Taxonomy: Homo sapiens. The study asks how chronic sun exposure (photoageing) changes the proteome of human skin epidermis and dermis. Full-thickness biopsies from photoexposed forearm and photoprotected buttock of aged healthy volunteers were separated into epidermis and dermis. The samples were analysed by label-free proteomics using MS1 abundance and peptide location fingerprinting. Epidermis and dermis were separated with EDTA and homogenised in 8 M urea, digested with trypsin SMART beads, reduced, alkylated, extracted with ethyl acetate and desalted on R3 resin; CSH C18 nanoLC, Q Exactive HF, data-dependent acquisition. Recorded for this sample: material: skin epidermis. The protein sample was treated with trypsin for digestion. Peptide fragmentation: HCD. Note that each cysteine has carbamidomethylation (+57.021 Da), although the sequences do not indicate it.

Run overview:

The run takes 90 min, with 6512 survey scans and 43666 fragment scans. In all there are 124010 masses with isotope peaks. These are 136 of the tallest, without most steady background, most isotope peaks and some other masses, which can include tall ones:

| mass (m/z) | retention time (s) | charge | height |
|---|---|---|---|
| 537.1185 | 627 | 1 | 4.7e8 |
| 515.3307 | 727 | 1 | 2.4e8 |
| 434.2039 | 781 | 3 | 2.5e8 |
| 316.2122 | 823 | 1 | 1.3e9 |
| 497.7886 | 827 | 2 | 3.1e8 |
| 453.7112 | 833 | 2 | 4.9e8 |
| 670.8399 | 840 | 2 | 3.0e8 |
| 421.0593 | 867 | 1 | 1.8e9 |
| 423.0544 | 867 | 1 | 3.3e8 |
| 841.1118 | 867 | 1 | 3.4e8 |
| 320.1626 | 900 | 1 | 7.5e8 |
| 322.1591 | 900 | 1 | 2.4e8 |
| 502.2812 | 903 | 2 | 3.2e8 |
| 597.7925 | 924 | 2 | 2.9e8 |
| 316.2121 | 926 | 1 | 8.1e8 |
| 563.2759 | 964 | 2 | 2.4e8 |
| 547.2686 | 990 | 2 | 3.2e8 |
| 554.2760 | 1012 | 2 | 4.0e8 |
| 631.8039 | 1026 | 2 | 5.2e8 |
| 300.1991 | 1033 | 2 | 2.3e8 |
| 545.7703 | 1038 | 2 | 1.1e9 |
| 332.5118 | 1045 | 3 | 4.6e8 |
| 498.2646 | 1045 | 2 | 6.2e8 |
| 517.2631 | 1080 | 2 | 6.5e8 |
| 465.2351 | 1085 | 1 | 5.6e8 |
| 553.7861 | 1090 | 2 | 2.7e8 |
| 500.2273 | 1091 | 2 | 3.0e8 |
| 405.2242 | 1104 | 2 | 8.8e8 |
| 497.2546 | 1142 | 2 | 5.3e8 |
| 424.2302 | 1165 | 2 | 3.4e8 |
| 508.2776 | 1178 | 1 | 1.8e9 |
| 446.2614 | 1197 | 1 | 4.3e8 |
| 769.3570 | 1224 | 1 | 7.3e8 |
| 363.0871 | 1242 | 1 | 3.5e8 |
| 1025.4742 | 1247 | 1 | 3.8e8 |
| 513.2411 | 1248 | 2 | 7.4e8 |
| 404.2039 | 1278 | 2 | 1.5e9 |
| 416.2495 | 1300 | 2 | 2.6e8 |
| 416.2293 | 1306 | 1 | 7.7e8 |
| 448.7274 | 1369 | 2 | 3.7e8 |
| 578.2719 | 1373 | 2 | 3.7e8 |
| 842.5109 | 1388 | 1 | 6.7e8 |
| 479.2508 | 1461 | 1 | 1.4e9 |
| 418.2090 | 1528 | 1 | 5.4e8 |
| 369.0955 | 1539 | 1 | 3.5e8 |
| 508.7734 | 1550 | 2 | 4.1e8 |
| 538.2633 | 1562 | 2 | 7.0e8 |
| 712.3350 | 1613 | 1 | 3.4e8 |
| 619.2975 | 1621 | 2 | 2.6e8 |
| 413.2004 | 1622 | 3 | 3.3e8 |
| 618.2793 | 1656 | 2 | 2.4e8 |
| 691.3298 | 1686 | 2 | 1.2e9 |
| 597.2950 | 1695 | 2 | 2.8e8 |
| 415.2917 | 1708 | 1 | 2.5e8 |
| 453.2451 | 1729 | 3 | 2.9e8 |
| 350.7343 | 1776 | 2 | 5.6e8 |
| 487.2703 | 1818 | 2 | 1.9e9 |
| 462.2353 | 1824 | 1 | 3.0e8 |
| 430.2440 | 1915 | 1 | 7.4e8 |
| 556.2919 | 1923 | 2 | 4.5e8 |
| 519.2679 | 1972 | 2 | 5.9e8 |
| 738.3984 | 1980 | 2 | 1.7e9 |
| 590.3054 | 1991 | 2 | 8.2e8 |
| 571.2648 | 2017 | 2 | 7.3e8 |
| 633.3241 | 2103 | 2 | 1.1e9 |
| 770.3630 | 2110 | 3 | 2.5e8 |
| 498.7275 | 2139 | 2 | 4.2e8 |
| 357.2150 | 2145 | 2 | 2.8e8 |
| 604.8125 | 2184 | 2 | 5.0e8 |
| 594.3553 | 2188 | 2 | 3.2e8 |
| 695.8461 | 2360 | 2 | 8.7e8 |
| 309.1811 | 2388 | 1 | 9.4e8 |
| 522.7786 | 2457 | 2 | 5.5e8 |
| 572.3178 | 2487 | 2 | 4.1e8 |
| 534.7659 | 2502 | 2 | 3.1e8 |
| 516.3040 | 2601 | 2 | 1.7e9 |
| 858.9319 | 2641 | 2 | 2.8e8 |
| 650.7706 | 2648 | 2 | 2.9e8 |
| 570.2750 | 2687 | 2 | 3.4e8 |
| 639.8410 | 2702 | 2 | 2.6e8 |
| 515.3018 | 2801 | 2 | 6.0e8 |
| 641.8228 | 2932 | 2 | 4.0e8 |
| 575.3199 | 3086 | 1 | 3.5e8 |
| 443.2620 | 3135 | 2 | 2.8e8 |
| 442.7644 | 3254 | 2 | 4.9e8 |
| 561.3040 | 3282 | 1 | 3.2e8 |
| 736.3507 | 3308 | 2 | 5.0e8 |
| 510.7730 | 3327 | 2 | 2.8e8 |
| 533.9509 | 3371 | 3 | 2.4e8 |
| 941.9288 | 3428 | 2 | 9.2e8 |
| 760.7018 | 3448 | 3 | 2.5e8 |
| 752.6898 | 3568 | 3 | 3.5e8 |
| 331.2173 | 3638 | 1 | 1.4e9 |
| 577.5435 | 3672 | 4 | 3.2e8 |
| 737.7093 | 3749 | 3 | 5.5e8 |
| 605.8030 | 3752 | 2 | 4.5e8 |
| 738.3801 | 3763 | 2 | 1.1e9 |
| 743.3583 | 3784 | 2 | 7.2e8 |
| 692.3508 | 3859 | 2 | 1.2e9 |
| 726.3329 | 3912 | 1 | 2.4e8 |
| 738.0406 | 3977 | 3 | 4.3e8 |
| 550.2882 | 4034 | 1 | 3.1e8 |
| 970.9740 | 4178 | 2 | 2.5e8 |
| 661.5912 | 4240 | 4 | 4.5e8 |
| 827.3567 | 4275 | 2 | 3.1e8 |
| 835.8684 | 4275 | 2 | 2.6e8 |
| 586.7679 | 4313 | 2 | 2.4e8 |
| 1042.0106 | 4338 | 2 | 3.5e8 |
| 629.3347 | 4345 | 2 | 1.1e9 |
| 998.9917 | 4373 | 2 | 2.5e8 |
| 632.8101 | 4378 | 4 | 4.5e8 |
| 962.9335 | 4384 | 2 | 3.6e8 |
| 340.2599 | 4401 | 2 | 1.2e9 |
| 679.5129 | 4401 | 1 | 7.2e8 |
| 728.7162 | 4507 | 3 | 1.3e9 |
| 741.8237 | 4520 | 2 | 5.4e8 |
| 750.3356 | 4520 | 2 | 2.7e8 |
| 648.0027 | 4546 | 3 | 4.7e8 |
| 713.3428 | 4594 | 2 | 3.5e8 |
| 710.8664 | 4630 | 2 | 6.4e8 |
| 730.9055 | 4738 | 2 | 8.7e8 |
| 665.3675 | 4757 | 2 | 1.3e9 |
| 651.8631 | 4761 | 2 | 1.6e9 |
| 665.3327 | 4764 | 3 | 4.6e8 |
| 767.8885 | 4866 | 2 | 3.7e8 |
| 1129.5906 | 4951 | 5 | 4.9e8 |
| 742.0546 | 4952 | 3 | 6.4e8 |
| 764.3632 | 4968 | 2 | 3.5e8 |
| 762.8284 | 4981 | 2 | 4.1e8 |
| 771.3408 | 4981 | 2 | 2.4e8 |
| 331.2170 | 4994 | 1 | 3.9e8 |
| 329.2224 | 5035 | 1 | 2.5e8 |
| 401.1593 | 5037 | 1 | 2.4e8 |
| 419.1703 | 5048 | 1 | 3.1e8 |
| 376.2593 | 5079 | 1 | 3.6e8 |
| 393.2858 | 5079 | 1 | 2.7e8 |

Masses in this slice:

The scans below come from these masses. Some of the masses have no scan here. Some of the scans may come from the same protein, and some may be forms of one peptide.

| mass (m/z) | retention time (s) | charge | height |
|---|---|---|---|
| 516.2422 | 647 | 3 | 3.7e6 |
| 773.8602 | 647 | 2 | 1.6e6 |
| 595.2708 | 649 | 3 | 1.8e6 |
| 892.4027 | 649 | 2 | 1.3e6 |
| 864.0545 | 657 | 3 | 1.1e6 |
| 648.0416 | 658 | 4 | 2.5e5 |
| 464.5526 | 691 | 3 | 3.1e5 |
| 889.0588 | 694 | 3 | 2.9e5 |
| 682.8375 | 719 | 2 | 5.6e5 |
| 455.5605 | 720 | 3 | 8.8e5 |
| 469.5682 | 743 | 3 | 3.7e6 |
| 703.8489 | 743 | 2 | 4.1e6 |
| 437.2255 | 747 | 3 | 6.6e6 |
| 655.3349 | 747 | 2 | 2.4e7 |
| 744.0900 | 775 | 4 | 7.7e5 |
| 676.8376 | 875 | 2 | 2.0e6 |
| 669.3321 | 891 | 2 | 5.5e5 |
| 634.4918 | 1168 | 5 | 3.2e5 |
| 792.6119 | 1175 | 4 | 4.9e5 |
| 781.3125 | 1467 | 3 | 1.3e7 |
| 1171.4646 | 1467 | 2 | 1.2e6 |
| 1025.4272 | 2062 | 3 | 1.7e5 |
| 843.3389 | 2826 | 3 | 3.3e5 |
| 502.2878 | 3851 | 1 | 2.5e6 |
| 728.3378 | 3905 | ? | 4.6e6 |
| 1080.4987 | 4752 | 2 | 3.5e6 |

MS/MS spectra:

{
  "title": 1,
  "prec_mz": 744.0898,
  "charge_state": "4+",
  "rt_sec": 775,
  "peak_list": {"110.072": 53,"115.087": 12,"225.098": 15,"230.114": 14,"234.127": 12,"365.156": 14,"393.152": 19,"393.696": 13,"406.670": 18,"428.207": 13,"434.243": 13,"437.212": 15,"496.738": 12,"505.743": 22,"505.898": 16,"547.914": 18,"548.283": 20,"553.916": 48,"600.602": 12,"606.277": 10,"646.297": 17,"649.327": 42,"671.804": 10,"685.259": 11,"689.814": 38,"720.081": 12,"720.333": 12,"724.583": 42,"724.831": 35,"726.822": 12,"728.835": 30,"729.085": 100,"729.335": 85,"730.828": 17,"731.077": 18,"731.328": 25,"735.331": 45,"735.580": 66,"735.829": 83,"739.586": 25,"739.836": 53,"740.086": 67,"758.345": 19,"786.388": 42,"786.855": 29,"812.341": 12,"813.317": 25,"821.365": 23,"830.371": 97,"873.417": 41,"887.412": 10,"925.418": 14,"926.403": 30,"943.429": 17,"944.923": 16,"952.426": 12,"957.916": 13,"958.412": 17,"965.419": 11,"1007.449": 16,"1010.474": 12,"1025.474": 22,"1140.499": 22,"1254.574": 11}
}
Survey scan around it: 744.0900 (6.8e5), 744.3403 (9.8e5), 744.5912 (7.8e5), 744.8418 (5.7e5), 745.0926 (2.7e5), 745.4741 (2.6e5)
Putative peptide: Q[Deamidated]GSHYEQLVDRSGHSGSHHSHTTSQGR
Match probability: 0.40
Other possibilities: QGSHYEQLVDRSGHSGSHHSHTTSQGR selected as M+1, 0.40; QGSHYEQ[Deamidated]LVDRSGHSGSHHSHTTSQGR, 0.10
Protein: Filaggrin (FLG, P20930)
Annotated peaks for the first candidate:
  548.28 y5
  649.33 y6
  786.39 y7
  393.70 y7++
  873.42 y8
  437.21 y8++
  1010.47 y9
  505.74 y9++
  646.30 y12++
  689.81 y13++
  758.35 y14++
  505.90 y14+++
  786.86 y15++
  830.37 y16++
  553.92 y16+++
  428.21 y8-H2O++
  496.74 y9-H2O++
  821.37 y16-H2O++
  393.15 b4-H2O
  685.26 b6-H2O
  813.32 b7-H2O
  926.40 b8-H2O
  1025.47 b9-H2O
  1140.50 b10-H2O
  739.59 precursor-H2O++++
  739.84 precursor-NH3++++
  225.10 int(SH)
  110.07 imm H
  740.09 precursor-NH3++++ isotope

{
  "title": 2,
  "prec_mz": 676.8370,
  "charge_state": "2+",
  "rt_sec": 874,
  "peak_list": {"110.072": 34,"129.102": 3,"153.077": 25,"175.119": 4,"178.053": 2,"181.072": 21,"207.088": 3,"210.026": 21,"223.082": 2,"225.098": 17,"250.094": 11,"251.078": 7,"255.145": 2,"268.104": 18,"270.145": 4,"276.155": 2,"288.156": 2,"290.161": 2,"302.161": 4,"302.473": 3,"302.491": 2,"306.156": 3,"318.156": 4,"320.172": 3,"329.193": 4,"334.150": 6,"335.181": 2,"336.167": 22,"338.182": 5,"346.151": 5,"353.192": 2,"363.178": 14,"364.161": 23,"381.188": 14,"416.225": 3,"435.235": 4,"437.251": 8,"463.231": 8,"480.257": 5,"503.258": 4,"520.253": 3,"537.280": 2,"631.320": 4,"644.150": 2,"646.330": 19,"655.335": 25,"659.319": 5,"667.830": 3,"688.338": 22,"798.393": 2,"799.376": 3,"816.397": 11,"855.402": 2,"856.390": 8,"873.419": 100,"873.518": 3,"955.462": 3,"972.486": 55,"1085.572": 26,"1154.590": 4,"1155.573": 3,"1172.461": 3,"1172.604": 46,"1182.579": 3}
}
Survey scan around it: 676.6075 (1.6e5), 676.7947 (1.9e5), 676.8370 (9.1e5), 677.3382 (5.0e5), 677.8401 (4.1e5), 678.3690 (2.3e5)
Putative peptide: [Carbamyl]-HSLVGQGQSSGPR
Match probability: 0.90
Other possibilities: none
Protein: Filaggrin (FLG, P20930)
Annotated peaks:
  175.12 y1
  329.19 y3
  416.23 y4
  503.26 y5
  631.32 y6
  688.34 y7
  816.40 y8
  873.42 y9
  972.49 y10
  1085.57 y11
  1172.60 y12
  181.07 b1
  268.10 b2
  381.19 b3
  480.26 b4
  537.28 b5
  255.15 y2-NH3
  798.39 y8-H2O
  799.38 y8-NH3
  855.40 y9-H2O
  856.39 y9-NH3
  955.46 y10-NH3
  1154.59 y12-H2O
  1155.57 y12-NH3
  250.09 b2-H2O
  363.18 b3-H2O
  153.08 a1
  353.19 a3
  667.83 precursor-H2O++
  110.07 imm H

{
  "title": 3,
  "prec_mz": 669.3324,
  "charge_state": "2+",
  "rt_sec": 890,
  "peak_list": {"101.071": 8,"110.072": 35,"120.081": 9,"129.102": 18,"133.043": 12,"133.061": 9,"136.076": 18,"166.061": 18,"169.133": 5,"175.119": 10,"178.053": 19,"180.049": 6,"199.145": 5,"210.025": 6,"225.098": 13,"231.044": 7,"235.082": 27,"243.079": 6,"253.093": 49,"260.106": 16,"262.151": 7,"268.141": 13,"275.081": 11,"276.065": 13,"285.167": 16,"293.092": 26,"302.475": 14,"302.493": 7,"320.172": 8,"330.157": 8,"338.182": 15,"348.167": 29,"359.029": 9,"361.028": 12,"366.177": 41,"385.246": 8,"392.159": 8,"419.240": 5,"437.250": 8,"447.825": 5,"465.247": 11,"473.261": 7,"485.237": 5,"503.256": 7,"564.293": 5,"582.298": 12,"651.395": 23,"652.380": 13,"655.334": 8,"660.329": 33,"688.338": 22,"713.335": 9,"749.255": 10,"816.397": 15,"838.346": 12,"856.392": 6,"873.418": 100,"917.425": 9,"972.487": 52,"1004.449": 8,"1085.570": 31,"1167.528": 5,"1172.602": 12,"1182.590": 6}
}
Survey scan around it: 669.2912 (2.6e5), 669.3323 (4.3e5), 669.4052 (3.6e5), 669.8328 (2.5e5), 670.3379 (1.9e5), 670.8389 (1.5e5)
Relative to scan 2, this peptide measures about 15.01 Da lighter. The peaks in common include that scan's y1, y5, y7, y8, y9, y10, y11 and y12. Moved by the same mass: scan 2's b1 to 166.06, b2 to 253.09, b3 to 366.18, b4 to 465.25.
Putative peptide: [Formyl]-HSLVGQGQSSGPR
Match probability: 0.90
Other possibilities: none
Protein: Filaggrin (FLG, P20930)
Annotated peaks:
  175.12 y1
  503.26 y5
  688.34 y7
  816.40 y8
  873.42 y9
  972.49 y10
  1085.57 y11
  1172.60 y12
  166.06 b1
  253.09 b2
  366.18 b3
  465.25 b4
  856.39 y9-NH3
  235.08 b2-H2O
  348.17 b3-H2O
  225.10 a2
  338.18 a3
  437.25 a4
  660.33 precursor-H2O++
  101.07 imm Q
  110.07 imm H

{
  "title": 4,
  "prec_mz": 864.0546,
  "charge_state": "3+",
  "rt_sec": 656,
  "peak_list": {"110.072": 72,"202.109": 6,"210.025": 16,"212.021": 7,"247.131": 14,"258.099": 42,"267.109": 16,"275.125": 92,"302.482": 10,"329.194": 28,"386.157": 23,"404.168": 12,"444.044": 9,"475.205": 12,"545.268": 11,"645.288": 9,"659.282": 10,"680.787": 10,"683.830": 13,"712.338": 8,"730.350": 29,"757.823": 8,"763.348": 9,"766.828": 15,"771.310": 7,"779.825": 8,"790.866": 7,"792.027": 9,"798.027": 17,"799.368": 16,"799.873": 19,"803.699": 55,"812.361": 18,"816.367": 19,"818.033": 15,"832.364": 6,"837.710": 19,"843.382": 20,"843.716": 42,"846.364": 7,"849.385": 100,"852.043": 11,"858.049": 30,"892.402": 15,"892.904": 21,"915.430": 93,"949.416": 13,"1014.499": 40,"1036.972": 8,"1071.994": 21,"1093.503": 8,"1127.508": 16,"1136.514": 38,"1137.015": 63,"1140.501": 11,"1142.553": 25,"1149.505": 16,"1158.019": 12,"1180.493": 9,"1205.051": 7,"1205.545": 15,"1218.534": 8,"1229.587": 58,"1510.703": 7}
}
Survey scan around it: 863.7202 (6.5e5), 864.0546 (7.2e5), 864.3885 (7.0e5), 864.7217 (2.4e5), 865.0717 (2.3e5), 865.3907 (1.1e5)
Putative peptide: HHEASSRADSSGHSQVGQGQSEGPR selected as M+2
Match probability: 0.90
Other possibilities: none
Protein: Filaggrin (FLG, P20930)
Annotated peaks:
  329.19 y3
  545.27 y5
  730.35 y7
  915.43 y9
  1014.50 y10
  1142.55 y11
  1229.59 y12
  683.83 y13++
  712.34 y14++
  1510.70 y15
  799.37 y16++
  892.40 y18++
  275.13 b2
  404.17 b3
  475.21 b4
  386.16 b3-H2O
  949.42 b19-H2O++
  247.13 a2
  267.11 int(HE)
  110.07 imm H
  799.87 y16++ isotope
  892.90 y18++ isotope

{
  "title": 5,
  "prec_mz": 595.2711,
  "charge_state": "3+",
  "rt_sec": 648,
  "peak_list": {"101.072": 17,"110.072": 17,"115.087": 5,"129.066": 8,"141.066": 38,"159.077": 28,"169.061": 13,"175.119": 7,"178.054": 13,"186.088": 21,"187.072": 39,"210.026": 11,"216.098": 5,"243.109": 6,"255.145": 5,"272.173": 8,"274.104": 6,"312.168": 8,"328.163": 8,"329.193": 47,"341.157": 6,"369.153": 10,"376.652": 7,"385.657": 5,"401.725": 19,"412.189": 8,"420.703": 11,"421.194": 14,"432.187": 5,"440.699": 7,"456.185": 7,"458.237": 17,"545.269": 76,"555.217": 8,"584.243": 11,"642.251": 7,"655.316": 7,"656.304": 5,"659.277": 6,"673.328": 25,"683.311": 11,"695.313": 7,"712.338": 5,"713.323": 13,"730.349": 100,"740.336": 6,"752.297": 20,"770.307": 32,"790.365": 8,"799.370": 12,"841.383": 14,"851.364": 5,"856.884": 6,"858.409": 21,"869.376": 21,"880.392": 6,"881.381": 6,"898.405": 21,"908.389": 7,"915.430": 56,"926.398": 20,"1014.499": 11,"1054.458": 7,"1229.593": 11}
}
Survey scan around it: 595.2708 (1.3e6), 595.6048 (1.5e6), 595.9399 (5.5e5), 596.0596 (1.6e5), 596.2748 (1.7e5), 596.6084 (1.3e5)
Putative peptide: ADSSGHSQVGQGQSEGPR
Match probability: 0.99
Other possibilities: none
Protein: Filaggrin (FLG, P20930)
Annotated peaks:
  175.12 y1
  272.17 y2
  329.19 y3
  458.24 y4
  545.27 y5
  673.33 y6
  730.35 y7
  858.41 y8
  915.43 y9
  1014.50 y10
  1229.59 y12
  712.34 y14++
  799.37 y16++
  856.88 y17++
  187.07 b2
  274.10 b3
  555.22 b6
  642.25 b7
  770.31 b8
  385.66 b8++
  869.38 b9
  926.40 b10
  1054.46 b11
  255.15 y2-NH3
  312.17 y3-NH3
  655.32 y6-H2O
  656.30 y6-NH3
  328.16 y6-H2O++
  713.32 y7-NH3
  841.38 y8-NH3
  420.70 y8-H2O++
  421.19 y8-NH3++
  898.41 y9-NH3
  790.37 y16-H2O++
  169.06 b2-H2O
  752.30 b8-H2O
  376.65 b8-H2O++
  851.36 b9-H2O
  908.39 b10-H2O
  159.08 a2
  186.09 int(GQ)
  216.10 int(SQ)
  243.11 int(GQG)
  369.15 int(SSGH)
  101.07 imm Q
  110.07 imm H

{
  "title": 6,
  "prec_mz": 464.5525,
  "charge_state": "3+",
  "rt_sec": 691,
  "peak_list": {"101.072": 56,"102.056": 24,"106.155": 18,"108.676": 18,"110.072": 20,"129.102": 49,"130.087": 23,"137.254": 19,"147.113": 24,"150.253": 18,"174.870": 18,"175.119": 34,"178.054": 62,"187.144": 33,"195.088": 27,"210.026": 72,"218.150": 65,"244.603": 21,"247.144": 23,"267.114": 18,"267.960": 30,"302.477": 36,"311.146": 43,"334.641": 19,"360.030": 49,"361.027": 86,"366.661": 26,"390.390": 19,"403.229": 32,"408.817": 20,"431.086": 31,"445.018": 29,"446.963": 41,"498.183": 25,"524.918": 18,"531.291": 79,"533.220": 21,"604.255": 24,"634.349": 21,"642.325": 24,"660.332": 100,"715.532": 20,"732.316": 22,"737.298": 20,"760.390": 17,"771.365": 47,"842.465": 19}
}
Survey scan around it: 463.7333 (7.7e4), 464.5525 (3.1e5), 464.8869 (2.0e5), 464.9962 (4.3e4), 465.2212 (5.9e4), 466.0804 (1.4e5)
Putative peptide: NHHGSAQEQLRD
Match probability: 0.99
Other possibilities: none
Protein: Filaggrin (FLG, P20930)
Annotated peaks:
  403.23 y3
  531.29 y4
  660.33 y5
  195.09 b3++
  533.22 b5
  267.11 b5++
  604.26 b6
  732.32 b7
  366.66 b7++
  642.33 y5-H2O
  771.37 y6-NH3
  101.07 imm Q
  102.06 imm E
  110.07 imm H

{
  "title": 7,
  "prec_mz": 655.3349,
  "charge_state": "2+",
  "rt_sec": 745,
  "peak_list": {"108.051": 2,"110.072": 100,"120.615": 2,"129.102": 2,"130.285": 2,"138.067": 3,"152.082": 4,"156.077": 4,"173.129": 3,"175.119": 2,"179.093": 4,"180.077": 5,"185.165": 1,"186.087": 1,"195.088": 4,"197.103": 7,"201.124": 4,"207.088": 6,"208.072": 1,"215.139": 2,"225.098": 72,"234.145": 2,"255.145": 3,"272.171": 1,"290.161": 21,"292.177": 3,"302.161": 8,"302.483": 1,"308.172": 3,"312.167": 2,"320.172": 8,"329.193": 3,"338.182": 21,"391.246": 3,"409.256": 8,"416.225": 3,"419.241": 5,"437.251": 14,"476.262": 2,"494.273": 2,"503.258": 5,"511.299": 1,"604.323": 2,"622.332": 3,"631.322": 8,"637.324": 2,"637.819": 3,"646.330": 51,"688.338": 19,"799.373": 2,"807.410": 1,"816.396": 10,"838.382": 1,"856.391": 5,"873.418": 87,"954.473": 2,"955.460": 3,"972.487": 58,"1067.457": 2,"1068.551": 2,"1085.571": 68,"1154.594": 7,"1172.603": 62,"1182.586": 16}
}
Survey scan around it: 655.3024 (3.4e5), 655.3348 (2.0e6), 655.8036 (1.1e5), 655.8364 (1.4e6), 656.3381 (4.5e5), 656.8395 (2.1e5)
Against scan 3, this peptide measures about 28.00 Da lighter. The peaks in common include that scan's y1, y5, y7, y8, y9, y10, y11 and y12. Shifted by that mass: that scan's b2 to 225.10, b3 to 338.18, b4 to 437.25.
Putative peptide: HSLVGQGQSSGPR
Match probability: 0.99
Other possibilities: none
Protein: Filaggrin (FLG, P20930)
Annotated peaks:
  175.12 y1
  272.17 y2
  329.19 y3
  416.23 y4
  503.26 y5
  631.32 y6
  688.34 y7
  816.40 y8
  873.42 y9
  972.49 y10
  1085.57 y11
  1172.60 y12
  225.10 b2
  338.18 b3
  437.25 b4
  494.27 b5
  622.33 b6
  807.41 b8
  255.15 y2-NH3
  312.17 y3-NH3
  799.37 y8-NH3
  856.39 y9-NH3
  954.47 y10-H2O
  955.46 y10-NH3
  1068.55 y11-NH3
  1154.59 y12-H2O
  207.09 b2-H2O
  320.17 b3-H2O
  419.24 b4-H2O
  476.26 b5-H2O
  604.32 b6-H2O
  197.10 a2
  409.26 a4
  646.33 precursor-H2O++
  173.13 int(SL-CO)
  186.09 int(GQ)
  201.12 int(SL)
  110.07 imm H

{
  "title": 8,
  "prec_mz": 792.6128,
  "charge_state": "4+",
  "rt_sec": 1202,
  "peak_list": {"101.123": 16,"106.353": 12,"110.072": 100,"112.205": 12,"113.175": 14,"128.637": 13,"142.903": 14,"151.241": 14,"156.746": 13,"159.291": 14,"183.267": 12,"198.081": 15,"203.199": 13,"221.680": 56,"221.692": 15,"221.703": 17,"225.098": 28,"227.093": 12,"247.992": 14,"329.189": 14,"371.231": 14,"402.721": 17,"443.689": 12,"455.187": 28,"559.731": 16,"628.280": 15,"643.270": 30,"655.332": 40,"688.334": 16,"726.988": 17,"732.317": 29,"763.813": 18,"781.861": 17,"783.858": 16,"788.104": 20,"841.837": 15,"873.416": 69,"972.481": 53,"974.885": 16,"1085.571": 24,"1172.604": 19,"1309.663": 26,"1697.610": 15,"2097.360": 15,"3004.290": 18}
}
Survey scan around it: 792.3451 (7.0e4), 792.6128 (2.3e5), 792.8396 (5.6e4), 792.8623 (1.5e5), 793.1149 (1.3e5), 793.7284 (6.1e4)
Putative peptide: HSGSHHHEASSWADSSRHSLVGQGQSSGPR selected as M+2
Match probability: 0.90
Other possibilities: none
Protein: Filaggrin (FLG, P20930)
Annotated peaks:
  329.19 y3
  688.33 y7
  873.42 y9
  972.48 y10
  1085.57 y11
  1172.60 y12
  1309.66 y13
  655.33 y13++
  225.10 b2
  643.27 b6
  455.19 b8++
  763.81 b14++
  841.84 b16-H2O++
  110.07 imm H

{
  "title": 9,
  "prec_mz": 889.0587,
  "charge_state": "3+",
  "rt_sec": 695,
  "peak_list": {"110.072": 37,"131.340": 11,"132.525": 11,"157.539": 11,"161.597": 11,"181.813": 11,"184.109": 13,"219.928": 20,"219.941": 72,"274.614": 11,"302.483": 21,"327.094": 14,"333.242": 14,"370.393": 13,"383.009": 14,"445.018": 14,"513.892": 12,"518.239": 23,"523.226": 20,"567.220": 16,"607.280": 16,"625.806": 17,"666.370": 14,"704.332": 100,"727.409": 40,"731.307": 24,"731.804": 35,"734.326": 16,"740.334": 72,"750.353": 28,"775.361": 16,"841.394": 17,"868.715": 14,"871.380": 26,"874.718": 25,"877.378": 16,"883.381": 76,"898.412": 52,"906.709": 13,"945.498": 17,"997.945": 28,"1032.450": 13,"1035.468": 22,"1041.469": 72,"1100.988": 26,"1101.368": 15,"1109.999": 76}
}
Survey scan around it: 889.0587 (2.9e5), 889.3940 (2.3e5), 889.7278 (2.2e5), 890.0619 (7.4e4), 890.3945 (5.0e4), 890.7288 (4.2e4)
Putative peptide: DSSRHSTSQEGQDTIHGHPGSSSGGR selected as M+1
Match probability: 0.60
Other possibilities: DSSRHSTSQ[Deamidated]EGQDTIHGHPGSSSGGR, 0.25
Protein: Filaggrin (FLG, P20930)
Annotated peaks for the first candidate:
  607.28 y7
  704.33 y8
  841.39 y9
  898.41 y10
  1035.47 y11
  518.24 y11++
  775.36 y16++
  997.95 y20++
  1041.47 y21++
  1110.00 y22++
  1032.45 y21-H2O++
  1100.99 y22-H2O++
  110.07 imm H

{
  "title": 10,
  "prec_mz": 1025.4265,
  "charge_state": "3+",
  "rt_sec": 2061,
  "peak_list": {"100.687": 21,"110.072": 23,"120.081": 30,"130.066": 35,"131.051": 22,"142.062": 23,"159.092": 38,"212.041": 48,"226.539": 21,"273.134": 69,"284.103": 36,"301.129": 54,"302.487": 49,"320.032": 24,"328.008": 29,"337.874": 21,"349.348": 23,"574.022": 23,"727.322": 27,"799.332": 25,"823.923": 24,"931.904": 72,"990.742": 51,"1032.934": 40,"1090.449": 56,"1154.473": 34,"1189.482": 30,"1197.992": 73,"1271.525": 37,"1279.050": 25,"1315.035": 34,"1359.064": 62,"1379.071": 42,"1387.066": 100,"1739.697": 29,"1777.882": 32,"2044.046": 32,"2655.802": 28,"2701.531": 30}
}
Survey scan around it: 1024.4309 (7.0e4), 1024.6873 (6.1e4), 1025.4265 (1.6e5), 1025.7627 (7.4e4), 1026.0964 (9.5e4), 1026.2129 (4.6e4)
Putative peptide: NWGSSFSQDSDSQGHSEDSERWSGSASR selected as M+1
Match probability: 0.90
Other possibilities: none
Protein: Filaggrin (FLG, P20930)
Annotated peaks:
  727.32 y13++
  931.90 y17++
  1032.93 y19++
  1090.45 y20++
  1154.47 y21++
  1197.99 y22++
  1271.53 y23++
  1315.04 y24++
  1387.07 y26++
  301.13 b2
  1189.48 y22-NH3++
  284.10 b2-NH3
  273.13 a2
  110.07 imm H
  120.08 imm F
  159.09 imm W

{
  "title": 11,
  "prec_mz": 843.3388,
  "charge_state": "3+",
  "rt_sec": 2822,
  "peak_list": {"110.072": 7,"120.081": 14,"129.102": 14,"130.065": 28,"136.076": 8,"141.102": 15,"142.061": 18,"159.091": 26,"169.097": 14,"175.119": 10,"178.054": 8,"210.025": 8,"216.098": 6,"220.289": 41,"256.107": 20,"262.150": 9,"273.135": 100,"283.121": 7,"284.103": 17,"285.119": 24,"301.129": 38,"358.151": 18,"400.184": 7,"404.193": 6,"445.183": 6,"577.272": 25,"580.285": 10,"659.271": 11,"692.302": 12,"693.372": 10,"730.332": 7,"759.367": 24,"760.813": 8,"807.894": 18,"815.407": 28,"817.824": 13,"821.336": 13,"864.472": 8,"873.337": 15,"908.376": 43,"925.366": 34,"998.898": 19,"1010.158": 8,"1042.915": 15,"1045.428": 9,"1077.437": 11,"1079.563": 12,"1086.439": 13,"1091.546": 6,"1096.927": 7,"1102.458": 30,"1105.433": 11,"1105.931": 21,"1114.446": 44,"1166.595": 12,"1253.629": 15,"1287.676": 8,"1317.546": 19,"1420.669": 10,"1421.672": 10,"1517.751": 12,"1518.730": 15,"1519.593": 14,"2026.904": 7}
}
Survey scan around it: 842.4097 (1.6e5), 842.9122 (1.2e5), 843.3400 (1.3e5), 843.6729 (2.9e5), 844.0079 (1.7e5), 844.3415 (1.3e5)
Putative peptide: NWGSSFSQDSDSQGHSEDSERW
Match probability: 0.99
Other possibilities: none
Protein: Filaggrin (FLG, P20930)
Annotated peaks:
  577.27 y4
  692.30 y5
  821.34 y6
  908.38 y7
  1045.43 y8
  1102.46 y9
  1317.55 y11
  659.27 y11++
  1519.59 y13
  817.82 y14++
  925.37 y16++
  998.90 y17++
  1114.45 y20++
  301.13 b2
  358.15 b3
  445.18 b4
  873.34 y15-NH3++
  1105.43 y20-H2O++
  1105.93 y20-NH3++
  283.12 b2-H2O
  284.10 b2-NH3
  273.14 a2
  216.10 int(SQ)
  110.07 imm H
  120.08 imm F
  159.09 imm W

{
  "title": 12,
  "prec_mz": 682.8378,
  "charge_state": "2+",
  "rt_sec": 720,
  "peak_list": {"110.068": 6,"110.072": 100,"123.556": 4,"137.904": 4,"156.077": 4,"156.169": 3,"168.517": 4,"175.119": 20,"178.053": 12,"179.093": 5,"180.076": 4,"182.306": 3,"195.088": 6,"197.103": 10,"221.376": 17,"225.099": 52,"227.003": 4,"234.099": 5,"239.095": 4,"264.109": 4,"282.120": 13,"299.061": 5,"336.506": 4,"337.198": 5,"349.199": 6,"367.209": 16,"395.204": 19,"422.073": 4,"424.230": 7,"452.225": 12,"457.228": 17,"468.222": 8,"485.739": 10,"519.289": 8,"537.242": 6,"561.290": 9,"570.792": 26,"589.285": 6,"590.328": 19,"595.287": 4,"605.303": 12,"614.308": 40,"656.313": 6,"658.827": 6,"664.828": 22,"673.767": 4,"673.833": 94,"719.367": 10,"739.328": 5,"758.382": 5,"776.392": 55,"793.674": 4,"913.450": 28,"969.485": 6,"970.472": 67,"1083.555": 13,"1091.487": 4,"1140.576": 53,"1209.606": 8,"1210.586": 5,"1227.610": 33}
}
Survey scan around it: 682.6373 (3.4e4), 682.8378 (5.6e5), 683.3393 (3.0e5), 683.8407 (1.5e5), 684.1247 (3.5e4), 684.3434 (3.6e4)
Putative peptide: HSGIGHGQ[Deamidated]ASSAVR
Match probability: 0.99
Other possibilities: none
Protein: Filaggrin (FLG, P20930)
Annotated peaks:
  175.12 y1
  519.29 y5
  590.33 y6
  719.37 y7
  776.39 y8
  913.45 y9
  457.23 y9++
  970.47 y10
  485.74 y10++
  1083.56 y11
  1140.58 y12
  570.79 y12++
  1227.61 y13
  614.31 y13++
  225.10 b2
  282.12 b3
  395.20 b4
  452.23 b5
  589.29 b6
  1091.49 b12
  758.38 y8-H2O
  1209.61 y13-H2O
  1210.59 y13-NH3
  605.30 y13-H2O++
  264.11 b3-H2O
  537.24 b12-H2O++
  197.10 a2
  367.21 a4
  424.23 a5
  561.29 a6
  673.83 precursor-H2O++
  195.09 int(GH)
  110.07 imm H

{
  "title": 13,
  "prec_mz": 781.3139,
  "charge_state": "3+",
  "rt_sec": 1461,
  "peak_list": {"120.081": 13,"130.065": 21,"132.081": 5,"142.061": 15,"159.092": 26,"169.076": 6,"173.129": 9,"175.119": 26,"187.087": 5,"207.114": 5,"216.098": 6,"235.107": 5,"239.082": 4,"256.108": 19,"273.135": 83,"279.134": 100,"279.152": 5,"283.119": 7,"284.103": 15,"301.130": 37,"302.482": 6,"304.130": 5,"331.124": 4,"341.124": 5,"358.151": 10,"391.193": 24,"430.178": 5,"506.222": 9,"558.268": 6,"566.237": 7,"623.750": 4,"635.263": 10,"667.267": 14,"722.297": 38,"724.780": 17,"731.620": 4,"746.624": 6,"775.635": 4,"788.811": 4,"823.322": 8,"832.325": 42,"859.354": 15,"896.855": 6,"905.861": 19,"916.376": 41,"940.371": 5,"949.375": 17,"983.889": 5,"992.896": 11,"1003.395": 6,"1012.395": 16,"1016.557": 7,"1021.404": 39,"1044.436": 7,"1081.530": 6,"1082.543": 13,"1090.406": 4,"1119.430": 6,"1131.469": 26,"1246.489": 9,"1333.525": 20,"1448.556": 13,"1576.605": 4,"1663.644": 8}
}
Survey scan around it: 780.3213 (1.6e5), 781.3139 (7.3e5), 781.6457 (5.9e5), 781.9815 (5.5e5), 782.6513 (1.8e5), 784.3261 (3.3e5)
Compared with scan 11, this peptide measures about 186.07 Da lighter. The peaks in common include scan 11's b2 and b3. Shifted by that mass: that scan's y4 to 391.19 (y3 here), y5 to 506.22 (y4 here), y6 to 635.26 (y5 here), y7 to 722.30 (y6 here), y8 to 859.35 (y7 here).
Putative peptide: NWGSSFSQDSDSQGHSEDSER
Match probability: 0.99
Other possibilities: none
Protein: Filaggrin (FLG, P20930)
Annotated peaks:
  175.12 y1
  391.19 y3
  506.22 y4
  635.26 y5
  722.30 y6
  859.35 y7
  430.18 y7++
  916.38 y8
  1044.44 y9
  1131.47 y10
  566.24 y10++
  1246.49 y11
  623.75 y11++
  1333.53 y12
  667.27 y12++
  1448.56 y13
  724.78 y13++
  1576.61 y14
  788.81 y14++
  1663.64 y15
  832.33 y15++
  905.86 y16++
  949.38 y17++
  992.90 y18++
  1021.40 y19++
  301.13 b2
  358.15 b3
  823.32 y15-H2O++
  896.86 y16-H2O++
  940.37 y17-H2O++
  983.89 y18-H2O++
  1012.40 y19-H2O++
  283.12 b2-H2O
  284.10 b2-NH3
  341.12 b3-NH3
  273.14 a2
  775.64 precursor-NH3+++
  207.11 int(SF-CO)
  216.10 int(SQ)
  235.11 int(SF)
  331.12 int(SQD)
  120.08 imm F
  159.09 imm W

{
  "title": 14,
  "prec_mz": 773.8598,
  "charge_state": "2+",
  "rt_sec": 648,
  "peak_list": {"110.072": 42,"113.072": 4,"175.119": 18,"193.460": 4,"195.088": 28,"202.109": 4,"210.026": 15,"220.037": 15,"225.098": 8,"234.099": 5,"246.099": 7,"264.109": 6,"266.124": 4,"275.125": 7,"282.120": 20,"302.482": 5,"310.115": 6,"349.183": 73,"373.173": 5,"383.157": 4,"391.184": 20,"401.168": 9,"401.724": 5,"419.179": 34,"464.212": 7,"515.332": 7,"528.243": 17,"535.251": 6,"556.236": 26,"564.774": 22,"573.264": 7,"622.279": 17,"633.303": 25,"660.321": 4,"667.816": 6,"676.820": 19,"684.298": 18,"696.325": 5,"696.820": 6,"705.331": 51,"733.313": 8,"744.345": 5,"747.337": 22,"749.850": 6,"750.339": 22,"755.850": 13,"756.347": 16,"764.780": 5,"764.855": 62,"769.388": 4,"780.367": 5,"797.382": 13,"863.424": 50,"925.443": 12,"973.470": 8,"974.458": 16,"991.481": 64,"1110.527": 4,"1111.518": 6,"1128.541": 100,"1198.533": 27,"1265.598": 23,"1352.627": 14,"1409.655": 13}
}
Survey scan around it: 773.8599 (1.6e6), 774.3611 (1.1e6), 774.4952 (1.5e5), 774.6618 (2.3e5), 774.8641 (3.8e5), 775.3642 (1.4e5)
Putative peptide: HGSHHQLQSADSSR
Match probability: 0.99
Other possibilities: none
Protein: Filaggrin (FLG, P20930)
Annotated peaks:
  175.12 y1
  349.18 y3
  464.21 y4
  535.25 y5
  622.28 y6
  750.34 y7
  863.42 y8
  991.48 y9
  1128.54 y10
  564.77 y10++
  1265.60 y11
  633.30 y11++
  1352.63 y12
  676.82 y12++
  1409.66 y13
  705.33 y13++
  195.09 b2
  282.12 b3
  419.18 b4
  556.24 b5
  684.30 b6
  797.38 b7
  925.44 b8
  1198.53 b11
  733.31 y7-NH3
  973.47 y9-H2O
  974.46 y9-NH3
  1110.53 y10-H2O
  1111.52 y10-NH3
  667.82 y12-H2O++
  696.33 y13-H2O++
  696.82 y13-NH3++
  264.11 b3-H2O
  401.17 b4-H2O
  391.18 a4
  528.24 a5
  769.39 a7
  764.86 precursor-H2O++
  225.10 int(SH)
  266.12 int(HQ)
  275.13 int(HH)
  110.07 imm H

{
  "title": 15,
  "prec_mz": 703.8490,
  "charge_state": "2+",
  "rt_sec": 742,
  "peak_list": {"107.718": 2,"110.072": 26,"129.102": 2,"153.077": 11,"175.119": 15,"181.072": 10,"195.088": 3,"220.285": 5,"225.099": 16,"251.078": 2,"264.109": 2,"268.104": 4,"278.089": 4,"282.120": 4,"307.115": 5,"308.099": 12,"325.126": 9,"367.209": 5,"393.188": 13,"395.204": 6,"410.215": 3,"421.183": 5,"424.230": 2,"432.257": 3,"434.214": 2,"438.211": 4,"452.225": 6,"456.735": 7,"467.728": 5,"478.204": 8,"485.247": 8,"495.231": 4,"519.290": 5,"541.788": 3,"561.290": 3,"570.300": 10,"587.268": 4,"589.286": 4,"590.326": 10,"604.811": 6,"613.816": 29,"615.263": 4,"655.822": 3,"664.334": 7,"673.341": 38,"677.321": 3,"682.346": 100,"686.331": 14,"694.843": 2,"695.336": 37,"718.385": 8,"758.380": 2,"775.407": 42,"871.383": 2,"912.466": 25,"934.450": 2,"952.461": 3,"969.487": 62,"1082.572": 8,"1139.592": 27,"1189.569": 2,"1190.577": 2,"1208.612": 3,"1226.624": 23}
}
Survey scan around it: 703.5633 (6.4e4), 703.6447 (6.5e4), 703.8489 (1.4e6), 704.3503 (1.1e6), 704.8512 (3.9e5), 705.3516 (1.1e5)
Against scan 12, this peptide measures about 42.02 Da heavier. The peaks in common include that scan's y1, y5 and y6.
Putative peptide: [Carbamyl]-HSGIGHGQASSAVR
Match probability: 0.90
Other possibilities: none
Protein: Filaggrin (FLG, P20930)
Annotated peaks:
  175.12 y1
  432.26 y4
  519.29 y5
  590.33 y6
  718.39 y7
  775.41 y8
  912.47 y9
  456.74 y9++
  969.49 y10
  485.25 y10++
  1082.57 y11
  541.79 y11++
  1139.59 y12
  570.30 y12++
  1226.62 y13
  613.82 y13++
  181.07 b1
  268.10 b2
  325.13 b3
  438.21 b4
  495.23 b5
  758.38 y8-NH3
  952.46 y10-NH3
  561.29 y12-H2O++
  1208.61 y13-H2O
  604.81 y13-H2O++
  307.12 b3-H2O
  871.38 b9-NH3
  153.08 a1
  410.22 a4
  694.84 precursor-H2O++
  695.34 precursor-NH3++
  195.09 int(GH)
  110.07 imm H

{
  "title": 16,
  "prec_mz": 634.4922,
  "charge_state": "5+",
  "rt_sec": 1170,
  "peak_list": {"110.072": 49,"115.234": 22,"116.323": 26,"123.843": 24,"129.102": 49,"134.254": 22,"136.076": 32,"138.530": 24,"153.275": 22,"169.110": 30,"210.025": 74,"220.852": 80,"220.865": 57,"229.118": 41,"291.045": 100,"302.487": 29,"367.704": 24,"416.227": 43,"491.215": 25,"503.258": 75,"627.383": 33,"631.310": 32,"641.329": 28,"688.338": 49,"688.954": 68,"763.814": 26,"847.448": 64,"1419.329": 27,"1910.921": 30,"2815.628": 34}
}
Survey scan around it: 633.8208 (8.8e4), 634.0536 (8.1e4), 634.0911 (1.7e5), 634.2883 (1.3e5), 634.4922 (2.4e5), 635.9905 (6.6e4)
Putative peptide: HSGSHHHEASSWADSSRHSLVGQ[Deamidated]GQSSGPR selected as M+2
Match probability: 0.50
Other possibilities: HSGSHHHEASSWADSSRHSLVGQGQSSGPR selected as M+3, 0.05
Protein: Filaggrin (FLG, P20930), if the peptide is right
Annotated peaks for the first candidate:
  416.23 y4
  503.26 y5
  631.31 y6
  688.34 y7
  763.81 b14++
  110.07 imm H

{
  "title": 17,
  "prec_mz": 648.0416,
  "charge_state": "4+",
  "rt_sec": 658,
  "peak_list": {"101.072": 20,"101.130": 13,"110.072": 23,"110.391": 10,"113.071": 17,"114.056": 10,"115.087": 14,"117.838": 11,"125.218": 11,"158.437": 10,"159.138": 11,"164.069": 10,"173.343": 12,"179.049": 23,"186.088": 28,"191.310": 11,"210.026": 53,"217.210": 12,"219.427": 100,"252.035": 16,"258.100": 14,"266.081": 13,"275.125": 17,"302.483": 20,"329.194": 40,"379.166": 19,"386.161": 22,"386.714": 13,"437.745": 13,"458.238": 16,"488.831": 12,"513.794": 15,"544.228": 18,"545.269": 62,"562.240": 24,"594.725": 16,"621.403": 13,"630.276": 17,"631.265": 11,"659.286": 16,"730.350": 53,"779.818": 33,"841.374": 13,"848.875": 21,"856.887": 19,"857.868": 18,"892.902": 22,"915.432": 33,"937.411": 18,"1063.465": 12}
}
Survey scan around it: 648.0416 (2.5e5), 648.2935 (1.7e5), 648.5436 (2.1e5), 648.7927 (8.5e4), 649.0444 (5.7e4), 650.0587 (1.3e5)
Against scan 5, the neutral mass is about 805.35 Da heavier. Recurring here: scan 5's y3, y4, y5, y7 and y9.
Putative peptide: HHEASSRADSSGHSQ[Deamidated]VGQGQSEGPR
Match probability: 0.85
Other possibilities: none
Protein: Filaggrin (FLG, P20930)
Annotated peaks:
  329.19 y3
  458.24 y4
  545.27 y5
  730.35 y7
  915.43 y9
  892.90 y18++
  275.13 b2
  562.24 b5
  841.37 y8-NH3
  848.88 y17-NH3++
  386.16 b3-H2O
  544.23 b5-H2O
  631.27 b6-H2O
  779.82 b15-NH3++
  857.87 b17-NH3++
  186.09 int(GQ)
  101.07 imm Q
  110.07 imm H

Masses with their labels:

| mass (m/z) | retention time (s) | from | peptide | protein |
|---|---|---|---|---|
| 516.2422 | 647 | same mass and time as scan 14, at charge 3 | HGSHHQLQSADSSR | FLG |
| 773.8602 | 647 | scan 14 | HGSHHQLQSADSSR | FLG |
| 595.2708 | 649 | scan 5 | ADSSGHSQVGQGQSEGPR | FLG |
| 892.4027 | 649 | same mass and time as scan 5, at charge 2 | ADSSGHSQVGQGQSEGPR | FLG |
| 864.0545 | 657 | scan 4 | HHEASSRADSSGHSQVGQGQSEGPR selected as M+2 | FLG |
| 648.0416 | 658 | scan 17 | HHEASSRADSSGHSQ[Deamidated]VGQGQSEGPR | FLG |
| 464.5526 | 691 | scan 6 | NHHGSAQEQLRD | FLG |
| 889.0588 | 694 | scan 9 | DSSRHSTSQEGQDTIHGHPGSSSGGR selected as M+1 (uncertain) | FLG |
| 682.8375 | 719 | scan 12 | HSGIGHGQ[Deamidated]ASSAVR | FLG |
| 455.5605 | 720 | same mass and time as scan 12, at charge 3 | HSGIGHGQ[Deamidated]ASSAVR | FLG |
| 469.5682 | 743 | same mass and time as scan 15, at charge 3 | [Carbamyl]-HSGIGHGQASSAVR | FLG |
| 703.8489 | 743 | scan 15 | [Carbamyl]-HSGIGHGQASSAVR | FLG |
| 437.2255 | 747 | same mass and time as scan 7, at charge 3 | HSLVGQGQSSGPR | FLG |
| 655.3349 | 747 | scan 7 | HSLVGQGQSSGPR | FLG |
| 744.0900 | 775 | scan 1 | Q[Deamidated]GSHYEQLVDRSGHSGSHHSHTTSQGR (uncertain) | FLG |
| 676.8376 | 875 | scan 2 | [Carbamyl]-HSLVGQGQSSGPR | FLG |
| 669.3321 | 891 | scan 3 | [Formyl]-HSLVGQGQSSGPR | FLG |
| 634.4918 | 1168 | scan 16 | HSGSHHHEASSWADSSRHSLVGQ[Deamidated]GQSSGPR selected as M+2 (uncertain) | FLG, if the peptide is right |
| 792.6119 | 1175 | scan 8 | HSGSHHHEASSWADSSRHSLVGQGQSSGPR selected as M+2 | FLG |
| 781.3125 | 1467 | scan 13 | NWGSSFSQDSDSQGHSEDSER | FLG |
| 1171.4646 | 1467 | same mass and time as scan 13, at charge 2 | NWGSSFSQDSDSQGHSEDSER | FLG |
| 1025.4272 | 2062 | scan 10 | NWGSSFSQDSDSQGHSEDSERWSGSASR selected as M+1 | FLG |
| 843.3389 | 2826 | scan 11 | NWGSSFSQDSDSQGHSEDSERW | FLG |
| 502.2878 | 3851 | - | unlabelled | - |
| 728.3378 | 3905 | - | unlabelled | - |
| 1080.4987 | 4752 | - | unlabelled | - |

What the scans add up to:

- Scans 1, 2, 3, 4, 5, 6, 7, 8, 9, 10, 11, 12, 13, 14, 15 and 17: 12 peptides of Filaggrin (FLG, P20930). These scans cover residues 2005-2032, 2205-2234, 2448-2500, 2534-2558 and 2562-2601 of its 4061 residues. Scan 16 may belong here too.